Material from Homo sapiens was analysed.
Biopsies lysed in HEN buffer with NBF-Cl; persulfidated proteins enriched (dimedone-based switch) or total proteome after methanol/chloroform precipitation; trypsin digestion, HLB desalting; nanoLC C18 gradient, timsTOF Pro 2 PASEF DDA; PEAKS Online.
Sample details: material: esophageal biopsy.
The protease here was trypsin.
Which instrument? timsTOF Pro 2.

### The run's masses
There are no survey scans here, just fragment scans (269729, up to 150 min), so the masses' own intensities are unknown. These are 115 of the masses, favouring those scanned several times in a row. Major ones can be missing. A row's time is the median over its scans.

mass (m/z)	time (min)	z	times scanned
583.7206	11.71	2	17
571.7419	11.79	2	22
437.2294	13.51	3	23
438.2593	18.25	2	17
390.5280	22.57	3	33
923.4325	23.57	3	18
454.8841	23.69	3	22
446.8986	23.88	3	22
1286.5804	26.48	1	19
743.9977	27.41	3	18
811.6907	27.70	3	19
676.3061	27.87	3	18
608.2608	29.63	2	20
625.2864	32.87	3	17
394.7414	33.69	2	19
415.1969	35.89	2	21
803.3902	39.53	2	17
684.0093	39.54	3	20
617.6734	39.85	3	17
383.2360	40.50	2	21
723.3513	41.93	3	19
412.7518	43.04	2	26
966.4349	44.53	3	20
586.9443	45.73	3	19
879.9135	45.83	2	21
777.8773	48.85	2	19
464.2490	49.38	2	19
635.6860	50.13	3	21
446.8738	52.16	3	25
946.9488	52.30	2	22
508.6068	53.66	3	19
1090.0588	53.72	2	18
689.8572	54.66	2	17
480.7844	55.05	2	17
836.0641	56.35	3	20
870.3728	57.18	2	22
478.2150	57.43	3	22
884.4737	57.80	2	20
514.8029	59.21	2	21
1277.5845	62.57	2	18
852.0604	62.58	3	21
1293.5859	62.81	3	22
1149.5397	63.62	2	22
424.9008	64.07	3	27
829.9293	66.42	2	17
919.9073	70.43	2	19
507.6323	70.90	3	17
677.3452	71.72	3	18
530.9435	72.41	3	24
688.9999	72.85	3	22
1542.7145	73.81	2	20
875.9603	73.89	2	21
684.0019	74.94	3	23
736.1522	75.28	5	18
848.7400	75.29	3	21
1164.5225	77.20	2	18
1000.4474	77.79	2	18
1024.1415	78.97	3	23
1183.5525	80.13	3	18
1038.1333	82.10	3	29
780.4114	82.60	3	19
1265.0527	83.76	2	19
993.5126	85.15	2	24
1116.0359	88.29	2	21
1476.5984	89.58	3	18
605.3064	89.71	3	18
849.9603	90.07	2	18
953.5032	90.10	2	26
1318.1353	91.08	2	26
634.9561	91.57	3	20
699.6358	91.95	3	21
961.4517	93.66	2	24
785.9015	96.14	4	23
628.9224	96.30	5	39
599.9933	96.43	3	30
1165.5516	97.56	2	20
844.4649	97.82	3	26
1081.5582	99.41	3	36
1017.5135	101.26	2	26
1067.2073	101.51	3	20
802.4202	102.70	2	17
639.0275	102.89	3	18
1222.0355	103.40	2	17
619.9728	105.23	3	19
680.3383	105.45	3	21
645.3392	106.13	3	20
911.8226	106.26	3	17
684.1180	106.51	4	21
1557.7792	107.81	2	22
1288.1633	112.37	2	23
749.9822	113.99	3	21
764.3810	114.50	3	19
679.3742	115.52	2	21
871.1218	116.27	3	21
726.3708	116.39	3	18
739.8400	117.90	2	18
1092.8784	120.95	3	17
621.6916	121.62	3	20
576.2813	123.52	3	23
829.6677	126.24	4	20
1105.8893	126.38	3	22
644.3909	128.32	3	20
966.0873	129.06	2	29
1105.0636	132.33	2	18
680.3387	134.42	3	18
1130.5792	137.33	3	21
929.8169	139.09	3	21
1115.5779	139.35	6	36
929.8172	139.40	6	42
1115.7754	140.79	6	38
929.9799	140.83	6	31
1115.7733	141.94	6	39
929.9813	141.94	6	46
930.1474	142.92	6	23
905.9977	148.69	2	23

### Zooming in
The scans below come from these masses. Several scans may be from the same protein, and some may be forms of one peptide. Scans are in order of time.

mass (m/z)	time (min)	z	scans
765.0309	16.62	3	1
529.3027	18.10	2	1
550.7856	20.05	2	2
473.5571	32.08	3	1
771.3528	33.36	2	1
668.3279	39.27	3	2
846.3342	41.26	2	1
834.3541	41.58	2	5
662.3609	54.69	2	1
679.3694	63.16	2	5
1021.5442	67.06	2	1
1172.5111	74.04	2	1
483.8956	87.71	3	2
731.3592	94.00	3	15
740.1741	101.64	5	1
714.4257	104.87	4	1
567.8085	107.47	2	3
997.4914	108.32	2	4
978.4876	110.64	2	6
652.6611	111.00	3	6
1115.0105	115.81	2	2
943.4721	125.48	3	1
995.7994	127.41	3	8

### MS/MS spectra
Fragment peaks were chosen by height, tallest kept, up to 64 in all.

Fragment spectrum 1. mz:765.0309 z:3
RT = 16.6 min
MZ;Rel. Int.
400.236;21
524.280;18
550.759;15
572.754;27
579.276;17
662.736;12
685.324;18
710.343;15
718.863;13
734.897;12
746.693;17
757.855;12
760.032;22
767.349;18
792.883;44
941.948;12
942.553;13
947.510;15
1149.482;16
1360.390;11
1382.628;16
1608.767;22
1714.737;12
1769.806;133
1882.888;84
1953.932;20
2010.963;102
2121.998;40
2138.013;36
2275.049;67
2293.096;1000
Assigned peaks: [(685.324, "y(7)"), (550.759, "y(11)^2"), (1769.806, "y(18)"), (1882.888, "y(19)"), (941.948, "y(19)^2"), (1953.932, "y(20)"), (2010.963, "y(21)"), (524.280, "b(6)"), (710.343, "b(8)"), (718.863, "b(15)^2"), (1608.767, "b(17)"), (2121.998, "y(22)-17"), (2293.096, "precursor")]
Top hit: GPQGALGEP[Oxidation]GKQGSRGDP[Oxidation]GDAGPR
Confidence in the match: 0.35

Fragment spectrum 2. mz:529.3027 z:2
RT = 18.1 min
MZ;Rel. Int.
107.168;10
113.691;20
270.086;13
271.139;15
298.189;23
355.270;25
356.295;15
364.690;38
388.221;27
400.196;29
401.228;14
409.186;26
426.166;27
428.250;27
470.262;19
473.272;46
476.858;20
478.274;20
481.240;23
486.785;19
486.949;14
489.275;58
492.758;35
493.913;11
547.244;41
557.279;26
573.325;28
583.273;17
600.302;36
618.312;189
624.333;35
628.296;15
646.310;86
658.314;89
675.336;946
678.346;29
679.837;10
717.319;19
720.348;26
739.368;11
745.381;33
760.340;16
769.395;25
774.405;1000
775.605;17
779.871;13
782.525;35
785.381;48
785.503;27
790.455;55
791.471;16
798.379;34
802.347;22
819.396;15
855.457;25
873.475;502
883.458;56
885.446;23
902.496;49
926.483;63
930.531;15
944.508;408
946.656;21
Assigned peaks: [(489.275, "y(4)"), (618.312, "y(5)"), (675.336, "y(6)"), (774.405, "y(7)"), (873.475, "y(8)"), (944.508, "y(9)"), (600.302, "y(5)-18"), (658.314, "y(6)-17"), (855.457, "y(8)-18")]
Top hit: IAVVGEGREK
Confidence in the match: 0.99

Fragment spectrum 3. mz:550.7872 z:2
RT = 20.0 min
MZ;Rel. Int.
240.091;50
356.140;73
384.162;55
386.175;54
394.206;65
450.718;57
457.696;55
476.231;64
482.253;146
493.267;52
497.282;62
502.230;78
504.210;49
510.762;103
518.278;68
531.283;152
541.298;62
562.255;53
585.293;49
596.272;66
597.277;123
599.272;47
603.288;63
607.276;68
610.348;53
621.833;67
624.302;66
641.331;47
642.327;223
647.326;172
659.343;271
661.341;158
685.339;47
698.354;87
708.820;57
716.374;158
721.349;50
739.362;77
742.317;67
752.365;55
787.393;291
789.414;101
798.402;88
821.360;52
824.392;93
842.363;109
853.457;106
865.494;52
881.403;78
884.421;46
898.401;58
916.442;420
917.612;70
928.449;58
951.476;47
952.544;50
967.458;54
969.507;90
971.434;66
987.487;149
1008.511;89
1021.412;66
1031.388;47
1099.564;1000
Assigned peaks: [(531.283, "y(4)"), (659.343, "y(5)"), (787.393, "y(6)"), (394.206, "y(6)^2"), (916.442, "y(7)"), (987.487, "y(8)"), (798.402, "b(7)"), (641.331, "y(5)-18"), (642.327, "y(5)-17")]
Top hit: LAEQQDLQR
Confidence in the match: 0.99

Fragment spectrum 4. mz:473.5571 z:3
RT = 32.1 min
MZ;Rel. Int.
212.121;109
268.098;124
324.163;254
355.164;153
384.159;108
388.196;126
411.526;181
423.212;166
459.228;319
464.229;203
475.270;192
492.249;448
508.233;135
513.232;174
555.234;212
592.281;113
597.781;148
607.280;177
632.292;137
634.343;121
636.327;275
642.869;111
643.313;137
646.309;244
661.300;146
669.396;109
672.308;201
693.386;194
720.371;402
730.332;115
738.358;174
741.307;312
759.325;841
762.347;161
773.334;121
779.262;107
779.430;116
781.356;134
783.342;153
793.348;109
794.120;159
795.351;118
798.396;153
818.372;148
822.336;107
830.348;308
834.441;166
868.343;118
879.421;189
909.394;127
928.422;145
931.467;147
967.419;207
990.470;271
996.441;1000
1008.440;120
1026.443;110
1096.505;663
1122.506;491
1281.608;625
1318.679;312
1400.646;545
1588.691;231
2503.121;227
Assigned peaks: [(492.249, "y(4)"), (795.351, "y(7)"), (909.394, "y(9)"), (996.441, "y(10)"), (1281.608, "y(13)"), (212.121, "b(4)^2"), (632.292, "y(13)-18^2")]
Top hit: HITASGGSESGYPR
Confidence in the match: 0.90

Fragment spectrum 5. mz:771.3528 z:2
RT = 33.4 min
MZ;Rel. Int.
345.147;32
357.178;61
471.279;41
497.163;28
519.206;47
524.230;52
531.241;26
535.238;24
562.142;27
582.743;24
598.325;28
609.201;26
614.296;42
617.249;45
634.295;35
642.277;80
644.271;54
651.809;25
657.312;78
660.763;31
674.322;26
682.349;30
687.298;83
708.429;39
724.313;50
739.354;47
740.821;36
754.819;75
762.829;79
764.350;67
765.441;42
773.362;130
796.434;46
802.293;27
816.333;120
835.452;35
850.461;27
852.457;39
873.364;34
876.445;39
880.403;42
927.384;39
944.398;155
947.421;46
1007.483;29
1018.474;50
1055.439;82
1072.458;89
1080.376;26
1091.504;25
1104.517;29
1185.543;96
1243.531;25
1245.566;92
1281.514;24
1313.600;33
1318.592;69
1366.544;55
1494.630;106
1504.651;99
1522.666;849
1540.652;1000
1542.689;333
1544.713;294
Assigned peaks: [(524.230, "y(4)"), (687.298, "y(5)"), (816.333, "y(6)"), (944.398, "y(7)"), (1072.458, "y(8)"), (1185.543, "y(9)"), (1313.600, "y(10)"), (657.312, "y(10)^2"), (357.178, "b(3)"), (598.325, "b(5)"), (1018.474, "b(8)"), (880.403, "y(7)-64"), (927.384, "y(7)-17"), (1055.439, "y(8)-17")]
Top hit: VEQLQQEYTEM[Oxidation]K
Confidence in the match: 0.99

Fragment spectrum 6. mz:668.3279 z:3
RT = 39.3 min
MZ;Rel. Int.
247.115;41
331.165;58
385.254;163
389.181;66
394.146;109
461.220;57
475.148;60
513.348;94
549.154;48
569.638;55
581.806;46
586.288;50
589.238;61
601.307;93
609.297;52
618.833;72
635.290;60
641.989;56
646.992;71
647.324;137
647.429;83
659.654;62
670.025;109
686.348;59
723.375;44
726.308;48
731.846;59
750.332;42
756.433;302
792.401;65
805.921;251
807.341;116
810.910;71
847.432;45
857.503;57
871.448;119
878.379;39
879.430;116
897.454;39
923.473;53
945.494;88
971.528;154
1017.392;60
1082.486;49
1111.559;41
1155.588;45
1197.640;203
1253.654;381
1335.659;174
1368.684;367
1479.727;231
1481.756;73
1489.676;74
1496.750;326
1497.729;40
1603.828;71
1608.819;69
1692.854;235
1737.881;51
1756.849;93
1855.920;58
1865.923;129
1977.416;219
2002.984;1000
Assigned peaks: [(385.254, "y(3)"), (513.348, "y(4)"), (756.433, "y(7)"), (971.528, "y(9)"), (1253.654, "y(12)"), (1368.684, "y(13)"), (1496.750, "y(14)"), (1756.849, "y(16)"), (586.288, "y(16)^3"), (1855.920, "y(17)"), (247.115, "b(2)"), (394.146, "b(3)"), (635.290, "b(5)"), (807.341, "b(7)"), (1479.727, "y(14)-17"), (1692.854, "y(16)-64"), (1082.486, "b(10)-64"), (646.992, "precursor-64^3"), (647.324, "precursor-64^3 isotope")]
Top hit: M[Oxidation]VM[Oxidation]IQDGPQNTGADKPLR
Confidence in the match: 0.99

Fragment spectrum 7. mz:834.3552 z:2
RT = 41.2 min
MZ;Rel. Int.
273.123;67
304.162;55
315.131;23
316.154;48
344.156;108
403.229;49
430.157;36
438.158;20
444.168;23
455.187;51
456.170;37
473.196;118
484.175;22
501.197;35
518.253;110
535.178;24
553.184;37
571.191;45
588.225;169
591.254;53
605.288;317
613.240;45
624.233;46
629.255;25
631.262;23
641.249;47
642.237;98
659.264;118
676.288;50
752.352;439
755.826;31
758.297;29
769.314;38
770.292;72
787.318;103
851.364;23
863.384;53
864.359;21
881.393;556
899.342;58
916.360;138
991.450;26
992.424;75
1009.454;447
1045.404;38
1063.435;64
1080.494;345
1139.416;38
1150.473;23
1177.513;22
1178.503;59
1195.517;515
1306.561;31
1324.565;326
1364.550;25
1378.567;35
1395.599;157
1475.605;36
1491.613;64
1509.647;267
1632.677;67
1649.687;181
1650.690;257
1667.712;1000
Assigned peaks: [(304.162, "y(2)"), (403.229, "y(3)"), (518.253, "y(4)"), (605.288, "y(5)"), (752.352, "y(6)"), (881.393, "y(7)"), (1009.454, "y(8)"), (1080.494, "y(9)"), (1195.517, "y(10)"), (1324.565, "y(11)"), (1395.599, "y(12)"), (1509.647, "y(13)"), (273.123, "b(3)"), (344.156, "b(4)"), (473.196, "b(5)"), (588.225, "b(6)"), (659.264, "b(7)"), (787.318, "b(8)"), (916.360, "b(9)"), (1063.435, "b(10)"), (1150.473, "b(11)"), (1364.550, "b(13)"), (863.384, "y(7)-18"), (864.359, "y(7)-17"), (991.450, "y(8)-18"), (992.424, "y(8)-17"), (1177.513, "y(10)-18"), (1178.503, "y(10)-17"), (1306.561, "y(11)-18"), (1378.567, "y(12)-17"), (1491.613, "y(13)-18"), (455.187, "b(5)-18"), (456.170, "b(5)-17"), (571.191, "b(6)-17"), (641.249, "b(7)-18"), (642.237, "b(7)-17"), (769.314, "b(8)-18"), (770.292, "b(8)-17"), (899.342, "b(9)-17"), (1045.404, "b(10)-18"), (1475.605, "b(14)-18"), (1667.712, "precursor"), (315.131, "NAE internal"), (430.157, "NAED internal"), (444.168, "EDAQ internal")]
Top hit: SANAEDAQEFSDVER
Confidence in the match: 0.99

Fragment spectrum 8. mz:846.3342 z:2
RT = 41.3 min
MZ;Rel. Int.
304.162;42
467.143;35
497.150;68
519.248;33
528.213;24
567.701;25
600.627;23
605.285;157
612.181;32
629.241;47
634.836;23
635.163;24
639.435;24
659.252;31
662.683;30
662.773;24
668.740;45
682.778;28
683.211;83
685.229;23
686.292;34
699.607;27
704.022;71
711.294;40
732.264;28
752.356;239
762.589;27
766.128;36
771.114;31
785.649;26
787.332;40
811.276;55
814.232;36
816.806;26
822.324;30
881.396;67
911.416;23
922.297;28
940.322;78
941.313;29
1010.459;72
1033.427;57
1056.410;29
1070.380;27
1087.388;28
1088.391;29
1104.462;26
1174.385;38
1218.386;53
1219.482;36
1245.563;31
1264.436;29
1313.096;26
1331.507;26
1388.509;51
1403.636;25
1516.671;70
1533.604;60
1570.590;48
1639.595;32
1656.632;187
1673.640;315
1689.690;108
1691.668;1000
Relative to scan 7, the neutral mass is about 23.96 Da heavier. Shared peaks include that scan's b(7), b(8), y(2), y(5) and y(6). Shifted by that mass: scan 7's b(9) to 940.322, b(10) to 1087.388, b(13) to 1388.509, y(8) to 1033.427, y(9) to 1104.462.
Assigned peaks: [(304.162, "y(2)"), (605.285, "y(5)"), (752.356, "y(6)"), (1033.427, "y(8)"), (1104.462, "y(9)"), (1219.482, "y(10)"), (1533.604, "y(13)"), (659.252, "b(7)"), (787.332, "b(8)"), (940.322, "b(9)"), (1087.388, "b(10)"), (1388.509, "b(13)"), (1331.507, "y(11)-17"), (922.297, "b(9)-18"), (1070.380, "b(10)-17"), (1691.668, "precursor"), (1088.391, "b(10) isotope")]
Top hit: SANAEDAQEFSDVER + an aluminium ion in place of three protons (+23.958 Da) (site open)
Confidence in the match: 0.90

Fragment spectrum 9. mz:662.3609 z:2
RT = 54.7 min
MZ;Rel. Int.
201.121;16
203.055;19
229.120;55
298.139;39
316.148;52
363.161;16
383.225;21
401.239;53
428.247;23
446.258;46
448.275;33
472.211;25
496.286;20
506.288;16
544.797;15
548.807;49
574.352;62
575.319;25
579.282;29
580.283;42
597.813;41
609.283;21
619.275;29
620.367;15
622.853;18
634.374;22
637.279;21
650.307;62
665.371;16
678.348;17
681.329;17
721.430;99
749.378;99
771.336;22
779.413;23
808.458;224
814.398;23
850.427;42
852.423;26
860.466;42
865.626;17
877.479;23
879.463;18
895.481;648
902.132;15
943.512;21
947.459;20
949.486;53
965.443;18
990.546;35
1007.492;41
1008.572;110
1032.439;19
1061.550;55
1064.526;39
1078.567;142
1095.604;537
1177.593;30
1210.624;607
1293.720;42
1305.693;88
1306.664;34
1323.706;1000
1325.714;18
Assigned peaks: [(446.258, "y(4)"), (574.352, "y(5)"), (721.430, "y(6)"), (808.458, "y(7)"), (895.481, "y(8)"), (1008.572, "y(9)"), (1095.604, "y(10)"), (1210.624, "y(11)"), (229.120, "b(2)"), (316.148, "b(3)"), (1007.492, "b(9)"), (1177.593, "b(11)"), (428.247, "y(4)-18"), (877.479, "y(8)-18"), (990.546, "y(9)-18"), (496.286, "y(9)-17^2"), (1078.567, "y(10)-17"), (298.139, "b(3)-18"), (860.466, "b(8)-18"), (201.121, "a(2)"), (1323.706, "precursor")]
Top hit: IDSLSSFKEAVK
Confidence in the match: 0.99

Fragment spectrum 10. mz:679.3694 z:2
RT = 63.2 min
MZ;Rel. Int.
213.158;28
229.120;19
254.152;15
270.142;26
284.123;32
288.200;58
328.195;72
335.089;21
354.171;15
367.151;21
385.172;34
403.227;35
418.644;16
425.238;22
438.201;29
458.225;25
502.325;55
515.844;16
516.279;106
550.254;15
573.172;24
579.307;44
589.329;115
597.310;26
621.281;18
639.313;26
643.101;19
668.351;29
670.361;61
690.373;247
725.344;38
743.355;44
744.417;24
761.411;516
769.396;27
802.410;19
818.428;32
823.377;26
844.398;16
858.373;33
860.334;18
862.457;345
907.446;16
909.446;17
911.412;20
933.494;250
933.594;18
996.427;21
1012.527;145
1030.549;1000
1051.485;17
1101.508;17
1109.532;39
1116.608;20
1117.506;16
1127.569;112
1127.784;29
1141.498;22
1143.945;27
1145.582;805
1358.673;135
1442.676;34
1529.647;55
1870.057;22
Assigned peaks: [(288.200, "y(2)"), (403.227, "y(3)"), (589.329, "y(5)"), (690.373, "y(6)"), (761.411, "y(7)"), (862.457, "y(8)"), (933.494, "y(9)"), (1030.549, "y(10)"), (1145.582, "y(11)"), (213.158, "b(2)"), (425.238, "b(4)"), (597.310, "b(6)"), (668.351, "b(7)"), (769.396, "b(8)"), (1012.527, "y(10)-18"), (1127.569, "y(11)-18"), (579.307, "b(6)-18"), (670.361, "precursor-18^2"), (270.142, "PAT internal"), (284.123, "DPA internal"), (385.172, "DPAT internal")]
Top hit: VIDPATATSVDLR
Confidence in the match: 0.99

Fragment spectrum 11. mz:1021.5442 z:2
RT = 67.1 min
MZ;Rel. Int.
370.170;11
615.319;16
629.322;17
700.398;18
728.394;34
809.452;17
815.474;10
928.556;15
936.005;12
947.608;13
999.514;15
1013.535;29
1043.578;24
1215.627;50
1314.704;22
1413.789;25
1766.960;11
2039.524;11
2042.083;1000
Assigned peaks: [(815.474, "y(7)"), (928.556, "y(8)"), (1043.578, "y(9)"), (1215.627, "y(11)"), (1314.704, "y(12)"), (1413.789, "y(13)"), (629.322, "b(7)"), (728.394, "b(8)"), (999.514, "b(11)"), (370.170, "b(5)-18"), (809.452, "b(9)-18"), (700.398, "a(8)"), (2042.083, "precursor")]
Top hit: TASAGIQVVGDDLTVTNPKR
Confidence in the match: 0.90

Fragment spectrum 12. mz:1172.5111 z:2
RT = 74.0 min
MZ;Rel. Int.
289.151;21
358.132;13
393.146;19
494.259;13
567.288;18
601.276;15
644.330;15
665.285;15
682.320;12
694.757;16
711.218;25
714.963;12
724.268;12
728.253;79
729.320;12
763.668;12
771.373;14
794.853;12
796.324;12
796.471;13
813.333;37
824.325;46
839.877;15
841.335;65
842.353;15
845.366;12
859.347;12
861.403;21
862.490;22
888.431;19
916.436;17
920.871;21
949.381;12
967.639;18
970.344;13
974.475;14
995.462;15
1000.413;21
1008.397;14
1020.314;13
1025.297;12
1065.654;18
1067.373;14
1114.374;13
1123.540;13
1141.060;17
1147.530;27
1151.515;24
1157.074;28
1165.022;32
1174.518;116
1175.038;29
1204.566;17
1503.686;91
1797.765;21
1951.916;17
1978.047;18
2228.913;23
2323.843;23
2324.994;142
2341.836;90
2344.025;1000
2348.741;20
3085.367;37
Assigned peaks: [(861.403, "y(7)"), (974.475, "y(8)"), (1204.566, "y(10)"), (1503.686, "y(13)"), (1951.916, "y(17)"), (393.146, "b(3)"), (728.253, "b(6)"), (841.335, "b(7)"), (711.218, "b(6)-17"), (824.325, "b(7)-17"), (2344.025, "precursor")]
Top hit: NDYATM[Dioxidation]LPDSTEIDQDTINR
Confidence in the match: 0.40

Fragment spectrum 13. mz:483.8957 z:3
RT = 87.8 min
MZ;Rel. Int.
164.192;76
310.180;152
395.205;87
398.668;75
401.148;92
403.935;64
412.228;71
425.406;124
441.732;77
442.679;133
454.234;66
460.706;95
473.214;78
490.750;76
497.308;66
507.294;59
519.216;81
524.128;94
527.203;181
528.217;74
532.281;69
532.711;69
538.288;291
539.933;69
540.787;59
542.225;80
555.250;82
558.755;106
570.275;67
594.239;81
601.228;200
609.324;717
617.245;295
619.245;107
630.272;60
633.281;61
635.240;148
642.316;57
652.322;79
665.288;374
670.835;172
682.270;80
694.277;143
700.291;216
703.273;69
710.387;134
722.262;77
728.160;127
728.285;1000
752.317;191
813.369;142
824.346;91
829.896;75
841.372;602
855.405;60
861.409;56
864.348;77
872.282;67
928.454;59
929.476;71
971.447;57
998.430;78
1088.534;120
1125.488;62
Assigned peaks: [(310.180, "y(2)"), (538.288, "y(4)"), (609.324, "y(5)"), (728.285, "b(6)"), (841.372, "b(7)"), (971.447, "y(8)-18"), (824.346, "b(7)-17"), (700.291, "a(6)"), (813.369, "a(7)")]
Top hit: YISPDQLADLYK with an aluminium ion in place of three protons (+23.958 Da); the site is not settled
Confidence in the match: 0.40

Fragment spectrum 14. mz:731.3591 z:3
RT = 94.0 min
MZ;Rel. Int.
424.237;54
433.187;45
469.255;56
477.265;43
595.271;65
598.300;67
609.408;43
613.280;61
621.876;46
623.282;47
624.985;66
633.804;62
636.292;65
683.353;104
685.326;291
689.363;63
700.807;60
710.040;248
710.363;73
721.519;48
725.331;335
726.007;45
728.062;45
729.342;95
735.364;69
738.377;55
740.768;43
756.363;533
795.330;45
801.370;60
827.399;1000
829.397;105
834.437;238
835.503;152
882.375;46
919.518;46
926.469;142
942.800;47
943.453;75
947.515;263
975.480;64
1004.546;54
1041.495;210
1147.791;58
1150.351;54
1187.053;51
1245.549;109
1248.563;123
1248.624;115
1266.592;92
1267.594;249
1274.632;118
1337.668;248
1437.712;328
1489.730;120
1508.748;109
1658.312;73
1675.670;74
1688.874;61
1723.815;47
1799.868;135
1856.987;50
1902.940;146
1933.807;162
Assigned peaks: [(469.255, "y(3)"), (598.300, "y(4)"), (685.326, "y(5)"), (756.363, "y(6)"), (827.399, "y(7)"), (926.469, "y(8)"), (1041.495, "y(9)"), (1245.549, "y(11)"), (623.282, "y(11)^2"), (1799.868, "y(16)"), (636.292, "b(6)"), (735.364, "b(7)"), (834.437, "b(8)"), (947.515, "b(9)"), (1004.546, "b(10)"), (1266.592, "b(12)"), (633.804, "b(12)^2"), (1723.815, "b(17)"), (1489.730, "b(15)-18"), (919.518, "a(9)")]
Top hit: AGYTDKVVIGM[Oxidation]DVAASEFFR
Confidence in the match: 0.99

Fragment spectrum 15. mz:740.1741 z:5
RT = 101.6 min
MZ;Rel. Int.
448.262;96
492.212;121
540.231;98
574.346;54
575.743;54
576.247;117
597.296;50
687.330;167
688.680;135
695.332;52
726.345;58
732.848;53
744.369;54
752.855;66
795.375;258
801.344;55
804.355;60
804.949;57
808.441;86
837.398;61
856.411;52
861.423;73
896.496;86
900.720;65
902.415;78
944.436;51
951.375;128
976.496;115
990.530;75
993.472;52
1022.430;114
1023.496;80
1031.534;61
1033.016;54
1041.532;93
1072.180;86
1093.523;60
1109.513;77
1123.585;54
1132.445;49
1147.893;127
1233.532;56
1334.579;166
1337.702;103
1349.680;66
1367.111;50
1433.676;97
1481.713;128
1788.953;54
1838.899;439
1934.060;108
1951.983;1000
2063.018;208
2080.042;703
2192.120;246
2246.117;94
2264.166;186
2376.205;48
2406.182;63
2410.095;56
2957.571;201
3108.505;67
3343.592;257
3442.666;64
Assigned peaks: [(574.346, "y(5)"), (808.441, "y(7)"), (1838.899, "y(16)"), (1951.983, "y(17)"), (976.496, "y(17)^2"), (2080.042, "y(18)"), (2264.166, "y(20)"), (1349.680, "y(24)^2"), (1072.180, "y(28)^3"), (1147.893, "y(30)^3"), (1433.676, "b(13)"), (752.855, "b(14)^2"), (1109.513, "b(20)^2"), (597.296, "y(11)-17^2"), (2063.018, "y(18)-17"), (1031.534, "y(18)-18^2"), (1123.585, "y(20)-18^2"), (2376.205, "y(21)-17")]
Top hit: VGVVQYSHEGTFEAIQLDDERIDSLSSFKEAVK
Confidence in the match: 0.90

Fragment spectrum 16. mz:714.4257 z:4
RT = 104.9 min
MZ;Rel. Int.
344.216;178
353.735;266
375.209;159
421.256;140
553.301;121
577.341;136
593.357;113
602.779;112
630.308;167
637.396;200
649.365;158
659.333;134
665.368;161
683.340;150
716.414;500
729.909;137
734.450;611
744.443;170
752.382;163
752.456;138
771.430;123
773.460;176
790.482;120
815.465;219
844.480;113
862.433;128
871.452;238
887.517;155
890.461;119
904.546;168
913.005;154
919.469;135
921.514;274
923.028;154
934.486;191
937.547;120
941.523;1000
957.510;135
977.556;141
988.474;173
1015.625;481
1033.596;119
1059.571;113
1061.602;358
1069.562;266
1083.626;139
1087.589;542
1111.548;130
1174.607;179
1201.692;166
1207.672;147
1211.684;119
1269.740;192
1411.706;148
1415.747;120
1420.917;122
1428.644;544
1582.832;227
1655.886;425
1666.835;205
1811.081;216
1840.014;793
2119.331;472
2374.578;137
Assigned peaks: [(844.480, "y(7)"), (941.523, "y(8)"), (1840.014, "y(17)"), (1207.672, "y(23)^2"), (734.450, "b(7)"), (1015.625, "b(10)"), (1061.602, "b(21)-18^2")]
Top hit: SKKPPPVPALPSKLPTFGAPEQLVDLK
Confidence in the match: 0.60

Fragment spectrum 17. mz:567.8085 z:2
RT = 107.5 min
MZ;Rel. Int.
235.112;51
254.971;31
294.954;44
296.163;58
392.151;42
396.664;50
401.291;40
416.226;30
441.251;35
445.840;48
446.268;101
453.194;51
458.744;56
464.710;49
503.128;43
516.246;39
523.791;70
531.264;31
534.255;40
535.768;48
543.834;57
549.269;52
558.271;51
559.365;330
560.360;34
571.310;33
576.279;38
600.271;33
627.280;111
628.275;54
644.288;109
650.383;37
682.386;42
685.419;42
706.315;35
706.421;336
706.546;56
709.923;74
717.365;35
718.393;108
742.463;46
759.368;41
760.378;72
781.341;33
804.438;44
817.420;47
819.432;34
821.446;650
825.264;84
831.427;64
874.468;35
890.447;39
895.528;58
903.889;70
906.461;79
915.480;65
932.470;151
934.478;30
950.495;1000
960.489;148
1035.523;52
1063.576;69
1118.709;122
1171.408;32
Assigned peaks: [(446.268, "y(4)"), (559.365, "y(5)"), (706.421, "y(6)"), (821.446, "y(7)"), (950.495, "y(8)"), (1063.576, "y(9)"), (760.378, "b(7)"), (960.489, "b(9)"), (804.438, "y(7)-17"), (932.470, "y(8)-18"), (296.163, "b(3)-18")]
Top hit: ALEDFLASLR
Confidence in the match: 0.99

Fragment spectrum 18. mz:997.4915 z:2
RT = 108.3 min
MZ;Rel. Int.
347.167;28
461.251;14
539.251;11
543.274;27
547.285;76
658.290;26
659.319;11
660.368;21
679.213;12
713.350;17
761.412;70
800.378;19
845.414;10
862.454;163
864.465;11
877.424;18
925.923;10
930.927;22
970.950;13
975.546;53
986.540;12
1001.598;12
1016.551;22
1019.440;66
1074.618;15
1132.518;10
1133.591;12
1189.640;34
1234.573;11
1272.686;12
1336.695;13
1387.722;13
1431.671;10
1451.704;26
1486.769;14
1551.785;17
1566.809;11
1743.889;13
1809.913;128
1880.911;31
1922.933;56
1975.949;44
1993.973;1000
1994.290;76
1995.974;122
Assigned peaks: [(347.167, "y(3)"), (547.285, "y(5)"), (660.368, "y(6)"), (761.412, "y(7)"), (862.454, "y(8)"), (975.546, "y(9)"), (1074.618, "y(10)"), (1189.640, "y(11)"), (1336.695, "y(12)"), (1451.704, "y(13)"), (1922.933, "y(18)"), (543.274, "b(6)"), (1019.440, "b(10)"), (1132.518, "b(11)"), (1272.686, "y(12)-64"), (1486.769, "y(14)-64"), (1993.973, "precursor")]
Top hit: ALGSDVDM[Oxidation]DVLTTLSLGDR
Confidence in the match: 0.99

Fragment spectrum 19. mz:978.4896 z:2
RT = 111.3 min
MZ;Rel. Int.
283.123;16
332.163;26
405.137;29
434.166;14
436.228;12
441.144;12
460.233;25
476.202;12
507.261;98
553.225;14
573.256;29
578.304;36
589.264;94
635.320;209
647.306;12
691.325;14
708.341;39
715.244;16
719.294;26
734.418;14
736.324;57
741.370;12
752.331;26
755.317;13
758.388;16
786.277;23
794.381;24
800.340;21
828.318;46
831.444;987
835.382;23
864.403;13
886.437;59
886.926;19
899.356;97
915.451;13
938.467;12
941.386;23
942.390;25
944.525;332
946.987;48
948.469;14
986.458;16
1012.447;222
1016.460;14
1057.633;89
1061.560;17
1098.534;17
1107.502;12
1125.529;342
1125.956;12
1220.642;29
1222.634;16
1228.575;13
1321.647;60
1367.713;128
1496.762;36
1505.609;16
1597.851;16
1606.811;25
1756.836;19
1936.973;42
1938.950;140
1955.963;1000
Assigned peaks: [(436.228, "y(3)"), (507.261, "y(4)"), (578.304, "y(5)"), (635.320, "y(6)"), (831.444, "y(8)"), (944.525, "y(9)"), (1220.642, "y(11)"), (1367.713, "y(12)"), (1496.762, "y(13)"), (886.437, "y(15)^2"), (332.163, "b(3)"), (589.264, "b(5)"), (736.324, "b(6)"), (899.356, "b(7)"), (1012.447, "b(8)"), (1125.529, "b(9)"), (1321.647, "b(11)"), (1606.811, "y(14)-18"), (719.294, "b(6)-17"), (1107.502, "b(9)-18"), (708.341, "a(6)"), (1955.963, "precursor")]
Top hit: LAM[Oxidation]QEFM[Dioxidation]ILPVGAANFR
Confidence in the match: 0.90

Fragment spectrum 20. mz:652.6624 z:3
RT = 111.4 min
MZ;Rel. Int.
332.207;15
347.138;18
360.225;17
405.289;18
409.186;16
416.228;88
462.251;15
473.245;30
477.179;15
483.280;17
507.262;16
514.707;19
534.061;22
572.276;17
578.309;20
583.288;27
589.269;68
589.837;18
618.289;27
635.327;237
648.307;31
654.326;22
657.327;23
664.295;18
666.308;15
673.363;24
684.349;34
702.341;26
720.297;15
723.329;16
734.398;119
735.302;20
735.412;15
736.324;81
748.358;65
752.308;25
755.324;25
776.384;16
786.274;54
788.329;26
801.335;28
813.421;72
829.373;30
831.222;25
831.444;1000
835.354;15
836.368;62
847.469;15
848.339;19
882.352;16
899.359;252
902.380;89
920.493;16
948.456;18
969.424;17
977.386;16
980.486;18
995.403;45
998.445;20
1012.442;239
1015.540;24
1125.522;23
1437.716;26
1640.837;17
The same neutral mass as scan 19, in a different charge state and at about the same time. Shared peaks include scan 19's b(6), b(7), b(8), b(9), y(4), y(5), y(6) and y(8).
Assigned peaks: [(507.262, "y(4)"), (578.309, "y(5)"), (635.327, "y(6)"), (734.398, "y(7)"), (831.444, "y(8)"), (416.228, "y(8)^2"), (684.349, "y(12)^2"), (589.269, "b(5)"), (736.324, "b(6)"), (899.359, "b(7)"), (1012.442, "b(8)"), (1125.522, "b(9)"), (618.289, "y(6)-17"), (882.352, "b(7)-17"), (995.403, "b(8)-17"), (347.138, "AM[Oxidation]Q internal")]
Top hit: LAM[Oxidation]QEFM[Dioxidation]ILPVGAANFR
Confidence in the match: 0.90

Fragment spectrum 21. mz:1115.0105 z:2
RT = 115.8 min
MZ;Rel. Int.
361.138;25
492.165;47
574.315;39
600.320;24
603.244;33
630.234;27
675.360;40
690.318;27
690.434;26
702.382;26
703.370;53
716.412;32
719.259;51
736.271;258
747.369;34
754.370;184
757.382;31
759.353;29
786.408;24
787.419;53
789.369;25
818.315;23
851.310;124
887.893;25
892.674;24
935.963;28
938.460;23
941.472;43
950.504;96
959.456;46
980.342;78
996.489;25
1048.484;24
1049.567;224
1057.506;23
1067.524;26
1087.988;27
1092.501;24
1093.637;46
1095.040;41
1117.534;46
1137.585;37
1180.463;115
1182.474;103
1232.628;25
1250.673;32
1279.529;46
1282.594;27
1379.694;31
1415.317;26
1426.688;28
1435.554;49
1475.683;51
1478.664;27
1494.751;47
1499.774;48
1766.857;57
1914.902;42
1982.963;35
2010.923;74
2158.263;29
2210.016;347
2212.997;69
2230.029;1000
Assigned peaks: [(492.165, "y(4)"), (736.271, "y(6)"), (851.310, "y(7)"), (980.342, "y(8)"), (1180.463, "y(10)"), (1279.529, "y(11)"), (1475.683, "y(13)"), (754.370, "b(6)"), (950.504, "b(8)"), (1049.567, "b(9)"), (747.369, "b(13)^2"), (1048.484, "b(18)^2"), (719.259, "y(6)-17"), (603.244, "PFDQD internal")]
Top hit: SFIKDYPVVSIEDPFDQDD
Confidence in the match: 0.90

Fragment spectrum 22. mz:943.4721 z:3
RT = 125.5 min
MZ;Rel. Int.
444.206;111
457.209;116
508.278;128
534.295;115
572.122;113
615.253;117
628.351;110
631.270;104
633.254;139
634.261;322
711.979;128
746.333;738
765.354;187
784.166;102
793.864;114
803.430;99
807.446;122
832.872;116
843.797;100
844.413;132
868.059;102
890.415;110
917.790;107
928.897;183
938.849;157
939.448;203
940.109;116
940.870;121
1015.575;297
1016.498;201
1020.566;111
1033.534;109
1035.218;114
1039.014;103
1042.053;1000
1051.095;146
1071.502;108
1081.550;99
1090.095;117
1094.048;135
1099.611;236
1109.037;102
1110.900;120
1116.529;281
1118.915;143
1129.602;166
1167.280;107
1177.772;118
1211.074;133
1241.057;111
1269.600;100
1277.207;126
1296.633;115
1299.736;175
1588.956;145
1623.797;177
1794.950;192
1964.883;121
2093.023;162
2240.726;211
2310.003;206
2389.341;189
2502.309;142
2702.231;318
Assigned peaks: [(1015.575, "y(9)"), (1129.602, "y(10)"), (1299.736, "y(12)"), (1042.053, "y(20)^2"), (633.254, "b(6)"), (746.333, "b(7)"), (1033.534, "y(20)-17^2"), (1090.095, "y(21)-17^2"), (615.253, "b(6)-18"), (2093.023, "b(21)-18")]
Top hit: ADAM[Oxidation]EVIPSTLAENAGLNPISTVTELR
Confidence in the match: 0.60

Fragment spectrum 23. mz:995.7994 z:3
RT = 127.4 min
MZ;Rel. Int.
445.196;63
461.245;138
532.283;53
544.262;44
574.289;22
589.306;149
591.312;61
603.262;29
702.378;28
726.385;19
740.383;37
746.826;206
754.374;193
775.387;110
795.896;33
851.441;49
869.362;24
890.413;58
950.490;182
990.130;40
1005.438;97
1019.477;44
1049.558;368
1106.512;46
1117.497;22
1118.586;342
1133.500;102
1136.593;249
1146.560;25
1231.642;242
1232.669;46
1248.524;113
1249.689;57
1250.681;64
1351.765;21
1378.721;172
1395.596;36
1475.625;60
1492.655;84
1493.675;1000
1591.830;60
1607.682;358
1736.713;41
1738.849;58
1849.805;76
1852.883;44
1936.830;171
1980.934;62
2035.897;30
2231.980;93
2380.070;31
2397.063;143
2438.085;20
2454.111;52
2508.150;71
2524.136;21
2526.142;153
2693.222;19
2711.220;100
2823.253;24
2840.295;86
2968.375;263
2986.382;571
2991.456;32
Compared with scan 21, the neutral mass is about 756.37 Da heavier. The peaks in common include that scan's b(6), b(8) and b(9). Moved by the same mass: scan 21's y(4) to 1248.524 (y(10) here), y(6) to 1492.655 (y(12) here), y(7) to 1607.682 (y(13) here), y(8) to 1736.713 (y(14) here), y(10) to 1936.830 (y(16) here).
Assigned peaks: [(461.245, "y(3)"), (532.283, "y(4)"), (589.306, "y(5)"), (775.387, "y(6)"), (890.413, "y(7)"), (1005.438, "y(8)"), (1133.500, "y(9)"), (1248.524, "y(10)"), (1395.596, "y(11)"), (1492.655, "y(12)"), (746.826, "y(12)^2"), (1607.682, "y(13)"), (1736.713, "y(14)"), (1849.805, "y(15)"), (1936.830, "y(16)"), (2035.897, "y(17)"), (591.312, "b(5)"), (754.374, "b(6)"), (950.490, "b(8)"), (1049.558, "b(9)"), (1136.593, "b(10)"), (1249.689, "b(11)"), (1378.721, "b(12)"), (795.896, "b(14)^2"), (1852.883, "b(16)"), (1980.934, "b(17)"), (2397.063, "b(20)"), (2454.111, "b(21)"), (2711.220, "b(23)"), (1475.625, "y(12)-17"), (574.289, "b(5)-17"), (1118.586, "b(10)-18"), (1232.669, "b(11)-17"), (2380.070, "b(20)-17"), (2508.150, "b(22)-17"), (2693.222, "b(23)-18"), (726.385, "a(6)"), (990.130, "precursor-17^3")]
Top hit: SFIKDYPVVSIEDPFDQDDWGAWQK
Confidence in the match: 0.99

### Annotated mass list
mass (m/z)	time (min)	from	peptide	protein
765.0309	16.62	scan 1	GPQGALGEP[Oxidation]GKQGSRGDP[Oxidation]GDAGPR (only a guess)	COL6A2, if the peptide is right
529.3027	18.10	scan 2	IAVVGEGREK	WDR1
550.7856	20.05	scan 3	LAEQQDLQR	SYNE2
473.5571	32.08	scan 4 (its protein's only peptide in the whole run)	HITASGGSESGYPR	TPSG1 (rests on one peptide)
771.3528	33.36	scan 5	VEQLQQEYTEM[Oxidation]K	TRIM25
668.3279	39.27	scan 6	M[Oxidation]VM[Oxidation]IQDGPQNTGADKPLR	FUBP1
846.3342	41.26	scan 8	SANAEDAQEFSDVER with an aluminium ion in place of three protons (+23.958 Da) (unlocalised)	S100A14
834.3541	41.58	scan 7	SANAEDAQEFSDVER	S100A14
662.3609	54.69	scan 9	IDSLSSFKEAVK	COL6A2
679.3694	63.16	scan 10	VIDPATATSVDLR	CCT4
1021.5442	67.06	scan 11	TASAGIQVVGDDLTVTNPKR	ENO1
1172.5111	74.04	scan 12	NDYATM[Dioxidation]LPDSTEIDQDTINR (only a guess)	COL6A2, if the peptide is right
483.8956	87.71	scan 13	YISPDQLADLYK plus an aluminium ion in place of three protons (+23.958 Da), site not determined (only a guess)	ENO1, if the peptide is right
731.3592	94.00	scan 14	AGYTDKVVIGM[Oxidation]DVAASEFFR	ENO1
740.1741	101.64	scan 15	VGVVQYSHEGTFEAIQLDDERIDSLSSFKEAVK	COL6A2
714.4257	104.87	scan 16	SKKPPPVPALPSKLPTFGAPEQLVDLK (uncertain)	TRIM25, if the peptide is right
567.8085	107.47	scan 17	ALEDFLASLR	SYNE2
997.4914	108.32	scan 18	ALGSDVDM[Oxidation]DVLTTLSLGDR	COL6A2
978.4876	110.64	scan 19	LAM[Oxidation]QEFM[Dioxidation]ILPVGAANFR	ENO1
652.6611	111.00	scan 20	LAM[Oxidation]QEFM[Dioxidation]ILPVGAANFR	ENO1
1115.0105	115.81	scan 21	SFIKDYPVVSIEDPFDQDD	ENO1
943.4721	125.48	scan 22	ADAM[Oxidation]EVIPSTLAENAGLNPISTVTELR (uncertain)	CCT4, if the peptide is right
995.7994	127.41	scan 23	SFIKDYPVVSIEDPFDQDDWGAWQK	ENO1

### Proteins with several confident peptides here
- Scans 3 and 17: 2 peptides of Nesprin-2 (SYNE2, Q8WXH0). These scans cover residues 1324-1333 and 6063-6071 of its 6885 residues.
- Scans 9, 15 and 18: 3 peptides of Collagen alpha-2(VI) chain (COL6A2, P12110). These scans cover residues 660-692 and 975-993 of its 1019 residues. Scans 1 and 12 may belong here too.
- Scans 11, 14, 19, 20, 21 and 23: 5 peptides of Alpha-enolase (ENO1, P06733). These scans cover residues 163-179, 234-253, 282-306 and 308-327 of its 434 residues. Scan 13 may belong here too.